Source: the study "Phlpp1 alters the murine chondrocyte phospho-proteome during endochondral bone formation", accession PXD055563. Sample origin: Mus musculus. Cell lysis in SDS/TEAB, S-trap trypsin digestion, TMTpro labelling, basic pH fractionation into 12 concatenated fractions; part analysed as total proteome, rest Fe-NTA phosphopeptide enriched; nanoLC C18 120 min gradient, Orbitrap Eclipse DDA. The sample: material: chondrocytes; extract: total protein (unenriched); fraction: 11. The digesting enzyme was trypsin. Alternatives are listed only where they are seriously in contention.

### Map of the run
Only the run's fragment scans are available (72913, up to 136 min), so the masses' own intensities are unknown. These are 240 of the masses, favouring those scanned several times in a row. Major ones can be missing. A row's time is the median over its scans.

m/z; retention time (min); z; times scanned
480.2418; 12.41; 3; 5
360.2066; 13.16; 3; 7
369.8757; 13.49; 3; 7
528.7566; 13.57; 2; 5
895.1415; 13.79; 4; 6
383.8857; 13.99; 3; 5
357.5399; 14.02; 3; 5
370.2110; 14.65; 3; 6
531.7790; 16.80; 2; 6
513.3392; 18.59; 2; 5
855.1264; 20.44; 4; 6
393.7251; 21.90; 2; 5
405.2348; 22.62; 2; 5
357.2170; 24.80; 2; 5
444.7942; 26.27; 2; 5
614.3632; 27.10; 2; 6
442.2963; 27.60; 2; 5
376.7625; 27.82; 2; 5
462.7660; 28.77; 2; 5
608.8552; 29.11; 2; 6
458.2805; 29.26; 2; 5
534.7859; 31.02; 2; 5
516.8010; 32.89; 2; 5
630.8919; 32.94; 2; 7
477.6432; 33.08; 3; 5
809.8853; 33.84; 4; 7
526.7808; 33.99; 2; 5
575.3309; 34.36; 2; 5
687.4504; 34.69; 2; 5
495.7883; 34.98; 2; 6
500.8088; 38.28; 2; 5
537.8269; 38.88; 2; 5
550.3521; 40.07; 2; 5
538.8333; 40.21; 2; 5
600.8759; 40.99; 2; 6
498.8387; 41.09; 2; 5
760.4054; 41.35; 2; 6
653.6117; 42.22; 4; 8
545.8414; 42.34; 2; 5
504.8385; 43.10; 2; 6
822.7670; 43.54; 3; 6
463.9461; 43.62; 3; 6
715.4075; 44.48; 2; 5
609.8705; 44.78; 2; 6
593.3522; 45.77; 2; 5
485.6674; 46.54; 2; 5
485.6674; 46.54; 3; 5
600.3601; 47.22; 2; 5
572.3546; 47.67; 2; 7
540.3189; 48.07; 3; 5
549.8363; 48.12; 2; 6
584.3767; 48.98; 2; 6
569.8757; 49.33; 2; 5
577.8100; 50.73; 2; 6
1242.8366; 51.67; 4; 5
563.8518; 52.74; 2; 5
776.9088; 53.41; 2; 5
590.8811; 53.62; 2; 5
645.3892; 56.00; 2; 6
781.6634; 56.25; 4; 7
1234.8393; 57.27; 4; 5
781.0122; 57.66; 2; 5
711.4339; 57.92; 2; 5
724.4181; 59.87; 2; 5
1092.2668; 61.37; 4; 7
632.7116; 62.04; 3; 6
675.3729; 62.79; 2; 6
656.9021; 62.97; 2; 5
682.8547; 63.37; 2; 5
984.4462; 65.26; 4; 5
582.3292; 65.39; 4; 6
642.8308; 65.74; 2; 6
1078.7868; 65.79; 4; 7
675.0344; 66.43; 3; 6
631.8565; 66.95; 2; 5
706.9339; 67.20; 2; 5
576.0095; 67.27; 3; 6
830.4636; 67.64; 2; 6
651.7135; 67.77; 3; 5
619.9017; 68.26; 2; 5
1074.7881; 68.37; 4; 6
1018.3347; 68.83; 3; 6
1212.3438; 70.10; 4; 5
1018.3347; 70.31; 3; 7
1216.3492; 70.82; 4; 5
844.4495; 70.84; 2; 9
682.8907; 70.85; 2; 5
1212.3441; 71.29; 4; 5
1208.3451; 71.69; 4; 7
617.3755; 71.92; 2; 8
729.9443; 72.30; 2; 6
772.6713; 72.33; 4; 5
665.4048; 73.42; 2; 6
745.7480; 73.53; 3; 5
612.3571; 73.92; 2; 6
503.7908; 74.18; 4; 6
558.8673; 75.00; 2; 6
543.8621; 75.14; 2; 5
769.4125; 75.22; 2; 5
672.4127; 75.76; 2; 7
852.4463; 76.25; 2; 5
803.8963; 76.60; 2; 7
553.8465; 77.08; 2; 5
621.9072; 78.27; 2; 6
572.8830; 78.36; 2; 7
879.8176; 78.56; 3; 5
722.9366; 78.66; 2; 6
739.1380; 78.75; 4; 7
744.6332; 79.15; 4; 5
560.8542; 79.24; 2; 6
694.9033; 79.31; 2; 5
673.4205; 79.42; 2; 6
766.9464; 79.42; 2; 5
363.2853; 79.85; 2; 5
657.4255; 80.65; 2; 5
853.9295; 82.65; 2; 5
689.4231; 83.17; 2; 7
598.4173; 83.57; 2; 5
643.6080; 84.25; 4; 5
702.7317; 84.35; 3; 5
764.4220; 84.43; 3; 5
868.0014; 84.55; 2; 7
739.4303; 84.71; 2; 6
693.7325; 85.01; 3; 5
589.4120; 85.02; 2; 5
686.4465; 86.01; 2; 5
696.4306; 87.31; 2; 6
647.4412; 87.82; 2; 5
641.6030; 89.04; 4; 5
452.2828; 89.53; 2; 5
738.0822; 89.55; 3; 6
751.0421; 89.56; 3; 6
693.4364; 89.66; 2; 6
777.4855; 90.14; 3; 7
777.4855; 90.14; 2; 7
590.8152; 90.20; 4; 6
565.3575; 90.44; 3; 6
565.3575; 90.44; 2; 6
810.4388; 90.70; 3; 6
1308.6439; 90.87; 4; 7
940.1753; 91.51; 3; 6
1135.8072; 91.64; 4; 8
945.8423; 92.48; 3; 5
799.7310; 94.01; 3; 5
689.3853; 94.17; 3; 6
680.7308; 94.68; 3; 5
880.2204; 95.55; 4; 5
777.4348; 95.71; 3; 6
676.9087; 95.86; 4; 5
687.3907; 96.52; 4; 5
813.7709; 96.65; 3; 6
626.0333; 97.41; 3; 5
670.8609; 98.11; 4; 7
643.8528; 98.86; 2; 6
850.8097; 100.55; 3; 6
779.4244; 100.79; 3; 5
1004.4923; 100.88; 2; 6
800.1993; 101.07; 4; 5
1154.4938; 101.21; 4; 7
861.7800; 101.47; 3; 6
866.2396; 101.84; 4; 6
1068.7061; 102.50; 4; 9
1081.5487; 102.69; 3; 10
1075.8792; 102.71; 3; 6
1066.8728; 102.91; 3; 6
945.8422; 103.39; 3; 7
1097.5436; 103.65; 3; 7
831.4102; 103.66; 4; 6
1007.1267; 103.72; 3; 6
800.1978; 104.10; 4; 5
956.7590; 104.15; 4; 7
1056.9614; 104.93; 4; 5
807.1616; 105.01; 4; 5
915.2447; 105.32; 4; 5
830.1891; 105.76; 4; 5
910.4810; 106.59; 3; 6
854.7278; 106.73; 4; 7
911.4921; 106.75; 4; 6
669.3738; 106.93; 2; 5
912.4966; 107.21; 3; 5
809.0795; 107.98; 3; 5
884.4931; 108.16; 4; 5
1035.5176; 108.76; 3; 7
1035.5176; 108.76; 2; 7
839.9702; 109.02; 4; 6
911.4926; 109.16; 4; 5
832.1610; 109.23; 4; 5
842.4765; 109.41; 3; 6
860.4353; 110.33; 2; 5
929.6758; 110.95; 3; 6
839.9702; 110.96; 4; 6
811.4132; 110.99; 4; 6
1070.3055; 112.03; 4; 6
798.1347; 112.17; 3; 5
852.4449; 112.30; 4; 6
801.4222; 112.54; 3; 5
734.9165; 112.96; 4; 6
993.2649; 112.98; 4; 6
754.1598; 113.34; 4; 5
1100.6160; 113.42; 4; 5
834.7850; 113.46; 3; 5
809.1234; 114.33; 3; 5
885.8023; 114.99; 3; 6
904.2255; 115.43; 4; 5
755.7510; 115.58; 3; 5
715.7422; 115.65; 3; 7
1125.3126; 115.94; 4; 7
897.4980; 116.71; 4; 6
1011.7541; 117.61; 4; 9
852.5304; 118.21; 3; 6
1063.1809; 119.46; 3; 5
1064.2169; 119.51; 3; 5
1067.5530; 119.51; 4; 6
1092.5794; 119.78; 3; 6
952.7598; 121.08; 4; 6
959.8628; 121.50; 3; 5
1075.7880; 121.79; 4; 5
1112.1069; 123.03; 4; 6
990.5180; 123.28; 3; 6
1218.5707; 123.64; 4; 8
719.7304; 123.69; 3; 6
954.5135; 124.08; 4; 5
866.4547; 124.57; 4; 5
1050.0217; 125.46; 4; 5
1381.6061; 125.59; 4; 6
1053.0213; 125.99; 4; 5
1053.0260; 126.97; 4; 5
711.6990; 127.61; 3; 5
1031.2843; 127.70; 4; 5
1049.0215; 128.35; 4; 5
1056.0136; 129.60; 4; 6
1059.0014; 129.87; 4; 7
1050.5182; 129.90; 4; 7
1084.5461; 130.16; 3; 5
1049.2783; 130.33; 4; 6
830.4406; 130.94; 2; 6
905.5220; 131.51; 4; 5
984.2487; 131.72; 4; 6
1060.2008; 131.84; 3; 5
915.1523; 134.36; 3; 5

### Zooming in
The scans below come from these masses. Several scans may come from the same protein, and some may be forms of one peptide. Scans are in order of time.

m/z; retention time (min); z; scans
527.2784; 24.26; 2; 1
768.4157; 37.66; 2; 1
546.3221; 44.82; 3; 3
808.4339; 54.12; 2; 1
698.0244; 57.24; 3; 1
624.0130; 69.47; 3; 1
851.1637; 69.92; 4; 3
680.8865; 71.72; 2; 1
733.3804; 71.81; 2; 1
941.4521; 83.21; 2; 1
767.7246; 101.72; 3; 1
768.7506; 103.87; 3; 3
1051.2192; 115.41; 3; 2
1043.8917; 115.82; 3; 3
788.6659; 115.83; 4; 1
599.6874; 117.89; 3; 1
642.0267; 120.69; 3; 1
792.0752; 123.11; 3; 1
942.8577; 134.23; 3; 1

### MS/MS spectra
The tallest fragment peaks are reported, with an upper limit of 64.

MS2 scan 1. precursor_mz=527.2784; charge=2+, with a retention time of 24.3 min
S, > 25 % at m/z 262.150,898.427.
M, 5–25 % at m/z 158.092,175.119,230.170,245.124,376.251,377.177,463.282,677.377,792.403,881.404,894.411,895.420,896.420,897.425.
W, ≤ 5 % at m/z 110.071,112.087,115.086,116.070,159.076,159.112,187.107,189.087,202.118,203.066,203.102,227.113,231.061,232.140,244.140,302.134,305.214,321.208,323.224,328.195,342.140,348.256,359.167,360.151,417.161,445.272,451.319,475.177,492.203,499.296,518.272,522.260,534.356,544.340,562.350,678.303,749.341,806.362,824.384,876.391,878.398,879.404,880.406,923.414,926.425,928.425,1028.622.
Assigned peaks: y1+ 175.12; y2+ 262.15; y3+ 377.18; y4+ 492.20; y6+ 678.30; b1+ 376.25; b2+ 463.28; b3+ 562.35; b4+ 677.38; b5+ 792.40; y1-NH3+ 158.09; y2-H2O+ 244.14; y2-NH3+ 245.12; y3-H2O+ 359.17; y3-NH3+ 360.15; y4-NH3+ 475.18; b2-H2O+ 445.27; b3-H2O+ 544.34; a1+ 348.26; a3+ 534.36; prec-H2O++ 518.27; SV-CO internal 159.11; SV internal 187.11; DS internal 203.07; DD internal 231.06; SVD internal 302.13; SVDD internal 417.16; Imm-R-NH3 112.09; cleaved tag 305.21
Matches: {"(tmtpro)-ASVDDSR": "confident, 99%"}
Source protein: Ubiquitin-like modifier-activating enzyme 1 (Uba1, Q02053) (or a close relative)

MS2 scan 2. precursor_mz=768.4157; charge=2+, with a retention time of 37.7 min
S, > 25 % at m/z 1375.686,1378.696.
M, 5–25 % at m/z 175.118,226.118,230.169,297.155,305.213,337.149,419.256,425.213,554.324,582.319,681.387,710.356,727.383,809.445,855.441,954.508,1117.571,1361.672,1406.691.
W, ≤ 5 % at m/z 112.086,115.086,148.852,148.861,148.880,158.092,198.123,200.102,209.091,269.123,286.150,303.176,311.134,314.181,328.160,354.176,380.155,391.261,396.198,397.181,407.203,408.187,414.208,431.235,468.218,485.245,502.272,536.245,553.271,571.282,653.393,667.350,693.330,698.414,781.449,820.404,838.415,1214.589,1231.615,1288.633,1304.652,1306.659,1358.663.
Assigned peaks: y1+ 175.12; y2+ 303.18; y3+ 431.24; y4+ 502.27; y6+ 727.38; y7+ 855.44; y8+ 954.51; y9+ 1117.57; b1+ 419.26; b2+ 582.32; b3+ 681.39; b4+ 809.45; y1-NH3+ 158.09; y2-NH3+ 286.15; y3-NH3+ 414.21; y4-NH3+ 485.25; y6-NH3+ 710.36; y7-NH3+ 838.42; a1+ 391.26; a2+ 554.32; a3+ 653.39; a4+ 781.45; PQA internal 297.16; QAQ internal 328.16; QPQ internal 354.18; QPQA internal 425.21; PQAQQ internal 553.27; Imm-R-NH3 112.09; cleaved tag 305.21
Matches: {"(tmtpro)-NYVQPQAQQR": "confident, 99%"}
Source protein: a variant or close relative of Sorbin and SH3 domain-containing protein 1 (Sorbs1, Q62417)

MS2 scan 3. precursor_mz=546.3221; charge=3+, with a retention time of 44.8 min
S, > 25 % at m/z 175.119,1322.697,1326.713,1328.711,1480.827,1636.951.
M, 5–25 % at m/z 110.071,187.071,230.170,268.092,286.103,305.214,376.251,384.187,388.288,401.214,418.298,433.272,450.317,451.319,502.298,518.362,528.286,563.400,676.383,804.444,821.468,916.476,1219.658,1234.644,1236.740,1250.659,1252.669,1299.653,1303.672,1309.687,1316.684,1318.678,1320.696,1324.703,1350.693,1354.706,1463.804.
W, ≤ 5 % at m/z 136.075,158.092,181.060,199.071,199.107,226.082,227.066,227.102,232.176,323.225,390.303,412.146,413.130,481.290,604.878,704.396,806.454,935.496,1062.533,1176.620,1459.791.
Assigned peaks: y1+ 175.12; y3+ 401.21; y5++ 481.29; y7+ 1219.66; b1+ 418.30; b3+ 676.38; b4+ 804.44; b5+ 1236.74; y1-NH3+ 158.09; y3-NH3+ 384.19; a1+ 390.30; prec+ 1636.95; cleaved tag 305.21
Matches: {"(tmtpro)-LEEQK(tmtpro)PER": "probable, 90%"}
Source protein: Translationally-controlled tumor protein (Tpt1, P63028)

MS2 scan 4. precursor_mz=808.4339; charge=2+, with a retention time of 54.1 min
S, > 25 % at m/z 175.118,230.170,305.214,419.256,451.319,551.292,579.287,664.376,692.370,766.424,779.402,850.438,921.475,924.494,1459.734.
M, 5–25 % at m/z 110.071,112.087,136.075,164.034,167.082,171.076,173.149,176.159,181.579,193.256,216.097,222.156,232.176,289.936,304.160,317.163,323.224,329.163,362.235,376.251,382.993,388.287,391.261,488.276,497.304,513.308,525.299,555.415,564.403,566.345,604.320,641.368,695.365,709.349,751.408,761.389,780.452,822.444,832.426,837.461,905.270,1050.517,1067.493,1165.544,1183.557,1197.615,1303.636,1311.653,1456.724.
Assigned peaks: y1+ 451.32; y2+ 566.35; y4+ 766.42; y5+ 837.46; y6+ 924.49; y8+ 1197.62; b1+ 419.26; b2+ 579.29; b3+ 692.37; b4+ 779.40; b5+ 850.44; b6+ 921.48; b7+ 1050.52; b8+ 1165.54; b4-H2O+ 761.39; b5-H2O+ 832.43; a1+ 391.26; a2+ 551.29; a3+ 664.38; a4+ 751.41; a5+ 822.44; cleaved tag 305.21
Matches: {"(tmtpro)-NC(cam)LSAAEDK(tmtpro)": "confident, 99%"}
Source protein: Core histone macro-H2A.2 (Macroh2a2, Q8CCK0)

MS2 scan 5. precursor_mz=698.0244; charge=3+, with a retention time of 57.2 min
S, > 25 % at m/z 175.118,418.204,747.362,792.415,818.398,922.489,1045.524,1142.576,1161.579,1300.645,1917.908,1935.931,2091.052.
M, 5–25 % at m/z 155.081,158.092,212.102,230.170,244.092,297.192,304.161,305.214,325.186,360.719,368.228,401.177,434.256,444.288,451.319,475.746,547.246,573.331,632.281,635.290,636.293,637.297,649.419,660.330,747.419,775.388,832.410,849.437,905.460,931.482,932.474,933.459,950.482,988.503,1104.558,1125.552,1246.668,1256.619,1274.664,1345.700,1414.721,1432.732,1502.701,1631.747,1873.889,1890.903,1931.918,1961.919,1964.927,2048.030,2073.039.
Assigned peaks: y1+ 175.12; y2+ 304.16; y3+ 418.20; y4+ 547.25; y5+ 660.33; y6+ 747.36; y7+ 818.40; y8+ 931.48; y9+ 988.50; y10+ 1045.52; y11+ 1142.58; y13+ 1300.65; y15+ 1502.70; y16+ 1631.75; b4+ 792.42; b5+ 849.44; b6+ 950.48; b6++ 475.75; b8+ 1104.56; b9+ 1161.58; b10+ 1274.66; b11+ 1345.70; b12+ 1432.73; y1-NH3+ 158.09; y3-NH3+ 401.18; y11-NH3+ 1125.55; b2-NH3+ 573.33; b4-NH3+ 775.39; b5-NH3+ 832.41; b6-H2O+ 932.47; b6-NH3+ 933.46; b12-H2O+ 1414.72; a6+ 922.49; a10+ 1246.67; PG internal 155.08; PGG internal 212.10; EN internal 244.09; PGGL internal 325.19; cleaved tag 305.21
Matches: {"(tmtpro)-RESDGTPGGLASLENER": "confident, 99%"}
Source protein: Sorbin and SH3 domain-containing protein 1 (Sorbs1, Q62417)

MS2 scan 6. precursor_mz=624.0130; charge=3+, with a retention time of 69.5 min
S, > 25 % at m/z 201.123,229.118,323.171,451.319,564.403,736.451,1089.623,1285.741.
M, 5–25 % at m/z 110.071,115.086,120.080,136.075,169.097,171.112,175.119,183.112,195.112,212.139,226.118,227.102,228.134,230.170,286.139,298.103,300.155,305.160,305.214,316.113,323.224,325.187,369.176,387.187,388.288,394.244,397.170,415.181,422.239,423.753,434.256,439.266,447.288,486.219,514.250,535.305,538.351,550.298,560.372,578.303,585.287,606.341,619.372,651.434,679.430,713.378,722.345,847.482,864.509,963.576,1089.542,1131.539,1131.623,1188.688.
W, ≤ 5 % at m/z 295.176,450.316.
Assigned peaks: y1+ 451.32; y2+ 564.40; y3+ 679.43; y4+ 736.45; y5+ 864.51; y6+ 963.58; y8+ 1188.69; y9+ 1285.74; b2+ 229.12; b3+ 300.16; b4+ 415.18; b5+ 514.25; b6+ 585.29; y5-NH3+ 847.48; y5-H2O++ 423.75; b4-H2O+ 397.17; a2+ 201.12; a4+ 387.19; AP internal 169.10; VA internal 171.11; PP internal 195.11; PQ internal 226.12; QV internal 228.13; ADV internal 286.14; EAD-H2O internal 298.10; EAD internal 316.11; PPQ internal 323.17; PQV internal 325.19; PPQV internal 422.24; PPQVQ internal 550.30; cleaved tag 305.21
Matches: {"VEADVAPPQVQGDLK(tmtpro)": "confident, 99%"}
Source protein: AHNAK nucleoprotein 2 (Ahnak2, A0A7N9VR94)

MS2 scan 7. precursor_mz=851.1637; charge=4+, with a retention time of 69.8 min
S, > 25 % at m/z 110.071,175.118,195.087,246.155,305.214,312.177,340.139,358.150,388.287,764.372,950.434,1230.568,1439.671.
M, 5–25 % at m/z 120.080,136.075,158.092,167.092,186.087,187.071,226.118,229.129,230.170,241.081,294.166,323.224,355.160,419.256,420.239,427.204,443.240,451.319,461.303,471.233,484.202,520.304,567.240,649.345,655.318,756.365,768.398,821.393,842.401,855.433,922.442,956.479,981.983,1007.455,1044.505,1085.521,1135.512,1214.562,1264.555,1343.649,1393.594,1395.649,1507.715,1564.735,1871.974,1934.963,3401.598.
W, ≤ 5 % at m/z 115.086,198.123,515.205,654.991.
Assigned peaks: y1+ 175.12; y2+ 246.16; y5+ 655.32; y6+ 756.37; y7+ 855.43; y8+ 956.48; y9+ 1085.52; y10+ 1214.56; y12+ 1439.67; y13+ 1871.97; b1+ 419.26; b2+ 520.30; b3+ 649.35; b4+ 764.37; b5+ 821.39; b6+ 950.43; b7+ 1007.46; b8+ 1135.51; b9+ 1264.56; b10+ 1393.59; b12++ 981.98; b12+++ 654.99; y1-NH3+ 158.09; y2-NH3+ 229.13; a6+ 922.44; GQ internal 186.09; GE internal 187.07; PQ-CO internal 198.12; PQ internal 226.12; PQE internal 355.16; PQEE internal 484.20; Imm-H 110.07; Imm-F 120.08; cleaved tag 305.21
Matches: {"(tmtpro)-NTEDGEGQEEHK(tmtpro)PQEETVTFFDAR": "confident, 99%"}
Source protein: AHNAK nucleoprotein 2 (Ahnak2, A0A7N9VR94)

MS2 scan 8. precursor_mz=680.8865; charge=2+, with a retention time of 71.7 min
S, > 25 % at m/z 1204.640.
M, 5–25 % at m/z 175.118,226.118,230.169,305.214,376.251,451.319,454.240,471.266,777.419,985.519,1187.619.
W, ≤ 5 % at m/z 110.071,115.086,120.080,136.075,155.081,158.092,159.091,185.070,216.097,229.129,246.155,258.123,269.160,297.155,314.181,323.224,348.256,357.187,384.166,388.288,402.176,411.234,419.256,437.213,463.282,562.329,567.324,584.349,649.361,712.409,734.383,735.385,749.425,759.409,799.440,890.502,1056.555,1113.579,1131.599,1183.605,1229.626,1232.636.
Assigned peaks: y1+ 175.12; y2+ 246.16; y5+ 471.27; y6+ 584.35; y7+ 712.41; y8+ 799.44; y9+ 985.52; b1+ 376.25; b2+ 562.33; b3+ 649.36; b4+ 777.42; b5+ 890.50; y1-NH3+ 158.09; y2-NH3+ 229.13; y4-NH3+ 357.19; y5-NH3+ 454.24; y6-NH3+ 567.32; b4-H2O+ 759.41; a1+ 348.26; a4+ 749.43; PGA internal 226.12; PGAA internal 297.16; WSQ-H2O internal 384.17; WSQ internal 402.18; Imm-W 159.09; cleaved tag 305.21
Matches: {"(tmtpro)-AWSQLPGAAR": "confident, 99%"}
Source protein: Aldehyde dehydrogenase family 16 member A1 (Aldh16a1, Q571I9)

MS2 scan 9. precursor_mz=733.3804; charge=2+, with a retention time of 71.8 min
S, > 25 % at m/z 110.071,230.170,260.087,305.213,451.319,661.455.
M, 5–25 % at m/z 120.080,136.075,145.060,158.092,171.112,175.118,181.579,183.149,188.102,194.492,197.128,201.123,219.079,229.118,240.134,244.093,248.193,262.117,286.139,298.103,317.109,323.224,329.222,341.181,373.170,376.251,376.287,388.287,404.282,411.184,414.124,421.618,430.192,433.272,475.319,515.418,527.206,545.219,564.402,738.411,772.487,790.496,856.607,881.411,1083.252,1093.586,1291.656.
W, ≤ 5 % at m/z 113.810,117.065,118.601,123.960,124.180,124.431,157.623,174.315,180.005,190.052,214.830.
Assigned peaks: y1+ 451.32; y2+ 564.40; y3+ 661.46; y4+ 790.50; y7+ 1093.59; b2+ 145.06; b3+ 260.09; b4+ 373.17; b5+ 430.19; b6+ 545.22; y4-H2O+ 772.49; b6-H2O+ 527.21; a2+ 117.07; LG internal 171.11; DL-CO internal 201.12; DL internal 229.12; GDL internal 286.14; cleaved tag 305.21
Matches: {"SGDLGDMEPLK(tmtpro)": "confident, 99%"}
Source protein: Catenin delta-1 (Ctnnd1, P30999)

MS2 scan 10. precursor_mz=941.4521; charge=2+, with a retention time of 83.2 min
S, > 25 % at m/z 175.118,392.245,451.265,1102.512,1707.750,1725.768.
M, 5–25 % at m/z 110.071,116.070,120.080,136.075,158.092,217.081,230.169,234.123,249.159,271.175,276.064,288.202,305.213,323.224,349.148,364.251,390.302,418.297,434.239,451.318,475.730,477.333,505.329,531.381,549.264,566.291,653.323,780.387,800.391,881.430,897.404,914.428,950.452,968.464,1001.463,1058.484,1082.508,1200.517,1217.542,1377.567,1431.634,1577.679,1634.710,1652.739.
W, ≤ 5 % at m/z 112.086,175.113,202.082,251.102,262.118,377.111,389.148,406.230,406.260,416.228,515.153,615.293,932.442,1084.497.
Assigned peaks: y1+ 175.12; y2+ 288.20; y3+ 451.27; y4+ 566.29; y5+ 653.32; y6+ 800.39; y7+ 914.43; y8+ 1001.46; y9+ 1102.51; y10+ 1217.54; y11+ 1377.57; b1+ 392.25; b2+ 505.33; b4+ 780.39; b5+ 881.43; b6+ 968.46; b7+ 1082.51; b10+ 1431.63; y1-NH3+ 158.09; y2-NH3+ 271.18; y3-NH3+ 434.24; y4-NH3+ 549.26; y7-NH3+ 897.40; y9-H2O+ 1084.50; y10-NH3+ 1200.52; b6-H2O+ 950.45; b11-NH3+ 1577.68; a1+ 364.25; a2+ 477.33; prec-H2O++ 932.44; SN internal 202.08; DT internal 217.08; NF-CO internal 234.12; NF internal 262.12; C(cam)D internal 276.06; SNF internal 349.15; C(cam)DT internal 377.11; IC(cam)D internal 389.15; Imm-R-NH3 112.09; Imm-F 120.08; Imm-Y 136.08; cleaved tag 305.21
Matches: {"(tmtpro)-SIC(cam)DTSNFSDYIR": "confident, 99%"}
Source protein: Ubiquitin-like modifier-activating enzyme 1 (Uba1, Q02053)

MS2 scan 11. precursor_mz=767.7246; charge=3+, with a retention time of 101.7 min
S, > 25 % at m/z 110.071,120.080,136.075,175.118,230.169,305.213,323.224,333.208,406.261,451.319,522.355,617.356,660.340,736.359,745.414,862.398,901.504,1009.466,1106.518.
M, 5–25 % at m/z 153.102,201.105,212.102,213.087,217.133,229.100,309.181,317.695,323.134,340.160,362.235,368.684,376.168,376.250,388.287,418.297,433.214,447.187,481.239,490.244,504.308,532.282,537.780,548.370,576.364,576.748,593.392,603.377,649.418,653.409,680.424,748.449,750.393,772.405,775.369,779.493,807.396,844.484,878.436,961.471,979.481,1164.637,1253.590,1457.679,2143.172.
Assigned peaks: y1+ 175.12; y4+ 433.21; y5+ 532.28; y6+ 660.34; y7+ 775.37; y8+ 862.40; y9+ 1009.47; y10+ 1106.52; y11+ 1253.59; y13+ 1457.68; b1+ 406.26; b3+ 617.36; b4+ 745.41; b5+ 844.48; b6+ 901.50; PN internal 212.10; PNQ internal 340.16; PFSD internal 447.19; Imm-F 120.08; cleaved tag 305.21
Matches: {"(tmtpro)-TPNQVGFFPFSDQVGNSR": "confident, 99%"}
Source protein: AHNAK nucleoprotein 2 (Ahnak2, A0A7N9VR94)
Probably co-isolated: (tmtpro)-ADMGGAATIC(cam)SAIVSAAK(tmtpro), 3+, precursor 768.08. Ions: y1+ 451.32; y2+ 522.36; y3+ 593.39; y4+ 680.42; b5+ 736.36; y5+ 779.49; b6+ 807.40; b7+ 878.44; b8+ 979.48

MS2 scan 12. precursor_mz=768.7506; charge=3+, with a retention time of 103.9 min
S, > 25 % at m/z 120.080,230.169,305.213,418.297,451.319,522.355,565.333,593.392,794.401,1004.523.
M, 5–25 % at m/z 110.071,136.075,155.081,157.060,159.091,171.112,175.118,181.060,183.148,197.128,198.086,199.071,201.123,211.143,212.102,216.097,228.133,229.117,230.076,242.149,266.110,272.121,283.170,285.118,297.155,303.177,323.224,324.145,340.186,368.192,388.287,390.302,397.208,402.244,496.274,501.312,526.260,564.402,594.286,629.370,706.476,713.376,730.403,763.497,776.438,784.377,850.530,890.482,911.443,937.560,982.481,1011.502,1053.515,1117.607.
Assigned peaks: y1+ 451.32; y2+ 522.36; y3+ 593.39; y4+ 706.48; y5+ 763.50; y6+ 850.53; y7+ 937.56; b2+ 216.10; b9+ 911.44; b10+ 982.48; b11+ 1053.52; b2-H2O+ 198.09; b2-NH3+ 199.07; b6-H2O+ 594.29; AAV internal 242.15; AEA internal 272.12; PLE internal 340.19; GPLE internal 397.21; cleaved tag 305.21
Matches: {"SQGPLEVAEAAVSQSSGLAAK(tmtpro)": "confident, 99%"}
Source protein: Core histone macro-H2A.2 (Macroh2a2, Q8CCK0)

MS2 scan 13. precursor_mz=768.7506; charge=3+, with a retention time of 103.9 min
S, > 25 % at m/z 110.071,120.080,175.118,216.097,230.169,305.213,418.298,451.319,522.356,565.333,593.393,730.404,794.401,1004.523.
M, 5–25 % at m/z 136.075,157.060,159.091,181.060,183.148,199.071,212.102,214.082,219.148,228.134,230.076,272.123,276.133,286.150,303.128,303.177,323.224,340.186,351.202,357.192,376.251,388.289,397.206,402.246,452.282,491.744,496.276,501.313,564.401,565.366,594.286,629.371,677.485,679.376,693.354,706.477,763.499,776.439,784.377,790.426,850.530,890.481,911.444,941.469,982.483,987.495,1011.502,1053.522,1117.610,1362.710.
The same precursor as scan 12 and at about the same time. The peaks in common include that scan's b10+, b11+, y1+, y2+, y3+, y4+, y5+ and y6+.
Assigned peaks: y1+ 451.32; y2+ 522.36; y3+ 593.39; y4+ 706.48; y5+ 763.50; y6+ 850.53; b2+ 216.10; b9+ 911.44; b10+ 982.48; b11+ 1053.52; b2-NH3+ 199.07; b6-H2O+ 594.29; b7-H2O+ 693.35; AEA internal 272.12; SQS internal 303.13; PLE internal 340.19; GPLE internal 397.21; cleaved tag 305.21
Matches: {"SQGPLEVAEAAVSQSSGLAAK(tmtpro)": "confident, 99%"}
Source protein: Core histone macro-H2A.2 (Macroh2a2, Q8CCK0)

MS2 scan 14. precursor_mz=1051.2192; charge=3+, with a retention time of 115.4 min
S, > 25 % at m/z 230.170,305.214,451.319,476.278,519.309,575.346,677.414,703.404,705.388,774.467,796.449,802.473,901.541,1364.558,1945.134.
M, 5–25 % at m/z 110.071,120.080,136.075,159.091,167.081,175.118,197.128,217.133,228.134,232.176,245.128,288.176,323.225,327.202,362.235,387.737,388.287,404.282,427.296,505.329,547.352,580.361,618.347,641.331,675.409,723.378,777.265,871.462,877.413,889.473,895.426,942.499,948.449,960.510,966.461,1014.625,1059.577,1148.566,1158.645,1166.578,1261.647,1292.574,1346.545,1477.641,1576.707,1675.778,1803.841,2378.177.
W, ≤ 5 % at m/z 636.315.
Assigned peaks: y1+ 451.32; y2+ 580.36; y3+ 677.41; y4+ 774.47; y4++ 387.74; b1+ 362.24; b2+ 476.28; b3+ 575.35; b4+ 703.40; b5+ 802.47; b6+ 901.54; b7+ 1014.63; b19+ 2378.18; y18-H2O++ 1166.58; a3+ 547.35; a4+ 675.41; PF-CO internal 217.13; VQ internal 228.13; PF internal 245.13; VQV internal 327.20; Imm-F 120.08; Imm-Y 136.08; cleaved tag 305.21
Matches: {"(tmtpro)-GNVQVVIPFLTESYSSSQDPPEK(tmtpro) with a sodium ion in place of a proton (+21.982 Da); the site is not settled": "probable, 90%"}
Source protein: Ubiquitin-like modifier-activating enzyme 1 (Uba1, Q02053)

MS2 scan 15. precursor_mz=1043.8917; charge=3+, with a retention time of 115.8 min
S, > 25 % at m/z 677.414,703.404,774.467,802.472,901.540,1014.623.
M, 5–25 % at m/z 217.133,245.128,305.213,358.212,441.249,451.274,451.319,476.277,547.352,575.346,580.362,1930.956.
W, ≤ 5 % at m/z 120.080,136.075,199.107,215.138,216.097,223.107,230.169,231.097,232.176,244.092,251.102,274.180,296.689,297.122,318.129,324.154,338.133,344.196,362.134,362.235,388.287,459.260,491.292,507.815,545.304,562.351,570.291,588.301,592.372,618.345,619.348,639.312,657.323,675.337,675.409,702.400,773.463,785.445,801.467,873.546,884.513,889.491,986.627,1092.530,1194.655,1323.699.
Relative to scan 14, this peptide measures about 21.98 Da lighter. Shared peaks include that scan's b4+, b5+, b6+, b7+, y1+, y2+, y3+ and y4+.
Assigned peaks: y1+ 451.32; y2+ 580.36; y3+ 677.41; y4+ 774.47; y5+ 889.49; b1+ 362.24; b2+ 476.28; b3+ 575.35; b4+ 703.40; b5+ 802.47; b6+ 901.54; b7+ 1014.62; y2-H2O+ 562.35; b5-NH3+ 785.45; b6-NH3+ 884.51; a3+ 547.35; a4+ 675.41; a6+ 873.55; a7+ 986.63; LT internal 215.14; SQ internal 216.10; PF-CO internal 217.13; SY-CO internal 223.11; TE internal 231.10; QD internal 244.09; PF internal 245.13; SY internal 251.10; TES internal 318.13; PPE internal 324.15; SYS internal 338.13; IPF internal 358.21; PFLT internal 459.26; PFLTE internal 588.30; PFLTES internal 675.34; Imm-F 120.08; Imm-Y 136.08; cleaved tag 305.21
Matches: {"(tmtpro)-GNVQVVIPFLTESYSSSQDPPEK(tmtpro)": "confident, 99%"}
Source protein: Ubiquitin-like modifier-activating enzyme 1 (Uba1, Q02053)

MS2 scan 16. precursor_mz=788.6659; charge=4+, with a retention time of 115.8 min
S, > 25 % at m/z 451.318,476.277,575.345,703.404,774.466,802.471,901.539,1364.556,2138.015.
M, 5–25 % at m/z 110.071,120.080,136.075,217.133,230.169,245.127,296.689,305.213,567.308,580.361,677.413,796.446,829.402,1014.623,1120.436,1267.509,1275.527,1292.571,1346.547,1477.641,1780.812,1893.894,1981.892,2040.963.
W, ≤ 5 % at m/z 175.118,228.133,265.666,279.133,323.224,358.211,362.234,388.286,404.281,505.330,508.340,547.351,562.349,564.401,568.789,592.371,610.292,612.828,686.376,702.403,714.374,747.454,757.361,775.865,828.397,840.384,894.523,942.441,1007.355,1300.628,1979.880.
Same neutral mass as scan 14, in a different charge state and at about the same time. A modification may sit on another residue here, which would move the fragments between the two sites. The peaks in common include scan 14's b4+, b5+, b6+, b7+, y1+, y2+, y3+ and y4+.
Assigned peaks: y1+ 451.32; y2+ 580.36; y3+ 677.41; y4+ 774.47; y9+ 1300.63; y11++ 775.87; y12++ 840.38; y13+ 1780.81; y14+ 1893.89; y15+ 2040.96; y16+ 2138.02; b1+ 362.23; b2+ 476.28; b3+ 575.35; b4+ 703.40; b5+ 802.47; b6+ 901.54; b7+ 1014.62; y2-H2O+ 562.35; b4-NH3+ 686.38; a3+ 547.35; PF-CO internal 217.13; VQ internal 228.13; PF internal 245.13; IPF internal 358.21; Imm-F 120.08; Imm-Y 136.08; cleaved tag 305.21
Matches: {"(tmtpro)-GNVQVVIPFLTESYSSSQDPPEK(tmtpro) + a sodium ion in place of a proton (+21.982 Da) (site open)": "probable, 90%"}
Source protein: Ubiquitin-like modifier-activating enzyme 1 (Uba1, Q02053)

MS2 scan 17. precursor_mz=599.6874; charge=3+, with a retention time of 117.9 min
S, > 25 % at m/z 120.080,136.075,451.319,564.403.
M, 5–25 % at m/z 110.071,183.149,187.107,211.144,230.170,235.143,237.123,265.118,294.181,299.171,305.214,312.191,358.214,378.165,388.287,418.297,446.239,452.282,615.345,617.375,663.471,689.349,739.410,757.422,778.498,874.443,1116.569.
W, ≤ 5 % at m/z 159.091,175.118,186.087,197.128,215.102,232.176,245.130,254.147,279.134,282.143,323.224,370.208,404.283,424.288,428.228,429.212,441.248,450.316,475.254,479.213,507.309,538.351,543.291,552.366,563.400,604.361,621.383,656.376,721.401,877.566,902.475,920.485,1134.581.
Assigned peaks: y1+ 451.32; y2+ 564.40; y3+ 663.47; y4+ 778.50; y5+ 877.57; b2+ 186.09; b3+ 299.17; b4+ 446.24; b5+ 543.29; b6+ 656.38; b7+ 757.42; b8+ 920.49; b10+ 1134.58; b3-NH3+ 282.14; b4-H2O+ 428.23; b4-NH3+ 429.21; b7-H2O+ 739.41; b8-H2O+ 902.48; b10-H2O+ 1116.57; PI-CO internal 183.15; VD-CO internal 187.11; PI internal 211.14; VD internal 215.10; TY-CO internal 237.12; FP internal 245.13; TY internal 265.12; PIT-H2O internal 294.18; PIT internal 312.19; IFP internal 358.21; YVD internal 378.17; PITY internal 475.25; TYVD internal 479.21; PITYVD internal 689.35; Imm-F 120.08; Imm-Y 136.08; cleaved tag 305.21
Matches: {"QGIFPITYVDVLK(tmtpro)": "confident, 99%"}
Source protein: Sorbin and SH3 domain-containing protein 1 (Sorbs1, Q62417)

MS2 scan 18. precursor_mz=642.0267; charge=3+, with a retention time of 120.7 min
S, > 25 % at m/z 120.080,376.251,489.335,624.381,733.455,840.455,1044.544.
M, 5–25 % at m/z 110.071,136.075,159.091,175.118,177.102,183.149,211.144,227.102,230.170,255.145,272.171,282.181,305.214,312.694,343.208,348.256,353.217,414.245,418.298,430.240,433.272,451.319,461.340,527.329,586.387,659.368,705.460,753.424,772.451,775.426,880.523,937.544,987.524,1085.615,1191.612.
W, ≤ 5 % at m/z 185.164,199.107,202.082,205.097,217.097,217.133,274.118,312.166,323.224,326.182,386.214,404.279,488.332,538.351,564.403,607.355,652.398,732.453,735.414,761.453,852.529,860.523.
Assigned peaks: y1+ 175.12; y2+ 272.17; y3+ 343.21; y4+ 414.25; y5+ 527.33; y6+ 624.38; y6++ 312.69; y7+ 753.42; y8+ 840.46; y9+ 987.52; y10+ 1044.54; y11+ 1191.61; b1+ 376.25; b2+ 489.34; b3+ 586.39; b4+ 733.46; b5+ 880.52; b6+ 937.54; y2-NH3+ 255.15; y3-NH3+ 326.18; y6-NH3+ 607.36; y7-H2O+ 735.41; a1+ 348.26; a2+ 461.34; a4+ 705.46; a5+ 852.53; FG-CO internal 177.10; LP-CO internal 183.15; EP-CO internal 199.11; FG internal 205.10; LP internal 211.14; EP internal 227.10; PLA internal 282.18; PLAA internal 353.22; Imm-F 120.08; cleaved tag 305.21
Matches: {"(tmtpro)-ALPFFGFSEPLAAPR": "confident, 99%"}
Source protein: Ubiquitin-like modifier-activating enzyme 1 (Uba1, Q02053)

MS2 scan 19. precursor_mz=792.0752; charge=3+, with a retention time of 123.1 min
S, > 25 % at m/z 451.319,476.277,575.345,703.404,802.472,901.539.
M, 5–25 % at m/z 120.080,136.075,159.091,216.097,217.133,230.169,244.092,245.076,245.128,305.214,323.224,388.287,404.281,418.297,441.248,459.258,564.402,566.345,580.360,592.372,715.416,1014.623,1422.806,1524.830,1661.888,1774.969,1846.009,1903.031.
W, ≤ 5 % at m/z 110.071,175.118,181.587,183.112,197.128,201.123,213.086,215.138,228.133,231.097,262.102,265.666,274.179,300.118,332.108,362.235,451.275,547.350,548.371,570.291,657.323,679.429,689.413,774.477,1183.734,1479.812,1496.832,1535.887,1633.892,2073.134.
Compared with scan 15, this peptide measures about 755.45 Da lighter. The peaks in common include that scan's b1+, b2+, b3+, b4+, b5+, b6+ and b7+.
Assigned peaks: y2+ 262.10; b1+ 362.24; b2+ 476.28; b3+ 575.35; b4+ 703.40; b5+ 802.47; b6+ 901.54; b7+ 1014.62; y2-H2O+ 244.09; y2-NH3+ 245.08; y3-NH3+ 332.11; a3+ 547.35; a5+ 774.48; LT-H2O internal 197.13; TE-H2O internal 213.09; LT internal 215.14; SQ internal 216.10; PF-CO internal 217.13; VQ internal 228.13; TE internal 231.10; PF internal 245.13; PFLT internal 459.26; Imm-F 120.08; Imm-Y 136.08; cleaved tag 305.21
Matches: {"(tmtpro)-GNVQVVIPFLTESYSSSQD": "probable, 90%"}
Source protein: Ubiquitin-like modifier-activating enzyme 1 (Uba1, Q02053)

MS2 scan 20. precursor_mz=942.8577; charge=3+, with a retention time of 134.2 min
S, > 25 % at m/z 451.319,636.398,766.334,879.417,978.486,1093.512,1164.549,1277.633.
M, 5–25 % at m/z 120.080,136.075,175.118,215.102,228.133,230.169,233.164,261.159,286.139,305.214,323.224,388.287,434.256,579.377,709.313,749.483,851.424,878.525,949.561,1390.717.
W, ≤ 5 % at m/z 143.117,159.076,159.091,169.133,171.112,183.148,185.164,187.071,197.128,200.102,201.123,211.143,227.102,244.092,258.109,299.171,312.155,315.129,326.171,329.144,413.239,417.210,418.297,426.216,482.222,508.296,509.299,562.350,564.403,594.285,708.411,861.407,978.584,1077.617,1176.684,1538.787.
Assigned peaks: y1+ 451.32; y2+ 579.38; y3+ 636.40; y4+ 749.48; y5+ 878.53; y6+ 949.56; y7+ 1077.62; y8+ 1176.68; b1+ 434.26; b2+ 594.29; b3+ 709.31; b4+ 766.33; b5+ 879.42; b6+ 978.49; b7+ 1093.51; b8+ 1164.55; b9+ 1277.63; b10+ 1390.72; y2-NH3+ 562.35; b5-H2O+ 861.41; a5+ 851.42; GL-CO internal 143.12; DA-CO internal 159.08; GL internal 171.11; DA internal 187.07; QA internal 200.10; VD internal 215.10; VQ internal 228.13; IF-CO internal 233.16; IF internal 261.16; DGL internal 286.14; VQA internal 299.17; QAE internal 329.14; DALI internal 413.24; Imm-F 120.08; cleaved tag 305.21
Matches: {"(tmtpro)-EC(cam)DGLVDALIFIVQAEIGQK(tmtpro)": "confident, 99%"}
Source protein: Catenin delta-1 (Ctnnd1, P30999)

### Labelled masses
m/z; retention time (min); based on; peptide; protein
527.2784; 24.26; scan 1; (tmtpro)-ASVDDSR; Uba1 (or a close relative)
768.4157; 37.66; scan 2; (tmtpro)-NYVQPQAQQR; a variant or close relative of Sorbs1
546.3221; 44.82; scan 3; (tmtpro)-LEEQK(tmtpro)PER; Tpt1
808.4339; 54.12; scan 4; (tmtpro)-NC(cam)LSAAEDK(tmtpro); Macroh2a2
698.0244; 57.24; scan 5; (tmtpro)-RESDGTPGGLASLENER; Sorbs1
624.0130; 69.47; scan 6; VEADVAPPQVQGDLK(tmtpro); Ahnak2
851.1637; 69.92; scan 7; (tmtpro)-NTEDGEGQEEHK(tmtpro)PQEETVTFFDAR; Ahnak2
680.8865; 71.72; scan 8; (tmtpro)-AWSQLPGAAR; Aldh16a1
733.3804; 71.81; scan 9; SGDLGDMEPLK(tmtpro); Ctnnd1
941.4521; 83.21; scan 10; (tmtpro)-SIC(cam)DTSNFSDYIR; Uba1
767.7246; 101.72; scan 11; (tmtpro)-TPNQVGFFPFSDQVGNSR; Ahnak2
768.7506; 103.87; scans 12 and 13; SQGPLEVAEAAVSQSSGLAAK(tmtpro); Macroh2a2
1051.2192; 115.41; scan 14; (tmtpro)-GNVQVVIPFLTESYSSSQDPPEK(tmtpro) plus a sodium ion in place of a proton (+21.982 Da), site not determined; Uba1
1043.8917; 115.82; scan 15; (tmtpro)-GNVQVVIPFLTESYSSSQDPPEK(tmtpro); Uba1
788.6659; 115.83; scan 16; (tmtpro)-GNVQVVIPFLTESYSSSQDPPEK(tmtpro), carrying a sodium ion in place of a proton (+21.982 Da) at an undetermined site; Uba1
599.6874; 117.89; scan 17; QGIFPITYVDVLK(tmtpro); Sorbs1
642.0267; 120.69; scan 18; (tmtpro)-ALPFFGFSEPLAAPR; Uba1
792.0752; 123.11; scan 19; (tmtpro)-GNVQVVIPFLTESYSSSQD; Uba1
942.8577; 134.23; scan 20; (tmtpro)-EC(cam)DGLVDALIFIVQAEIGQK(tmtpro); Ctnnd1

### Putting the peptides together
- Scans 1, 10, 14, 15, 16, 18 and 19: 5 peptides of Ubiquitin-like modifier-activating enzyme 1 (Uba1, Q02053). These scans cover residues 276-288, 605-627, 819-825 and 930-944 of its 1058 residues. 1 of the peptides could also come from a close relative.
- Scans 2, 5 and 17: 3 peptides of Sorbin and SH3 domain-containing protein 1 (Sorbs1, Q62417) or of its close relatives.
- Scans 4, 12 and 13: 2 peptides of Core histone macro-H2A.2 (Macroh2a2, Q8CCK0). These scans cover residues 251-271 and 296-304 of its 372 residues.
- Scans 6, 7 and 11: 3 peptides of AHNAK nucleoprotein 2 (Ahnak2, A0A7N9VR94). These scans cover residues 525-539, 2537-2554 and 3424-3447 of its 3501 residues.
- Scans 9 and 20: 2 peptides of Catenin delta-1 (Ctnnd1, P30999). These scans cover residues 550-569 and 920-930 of its 938 residues.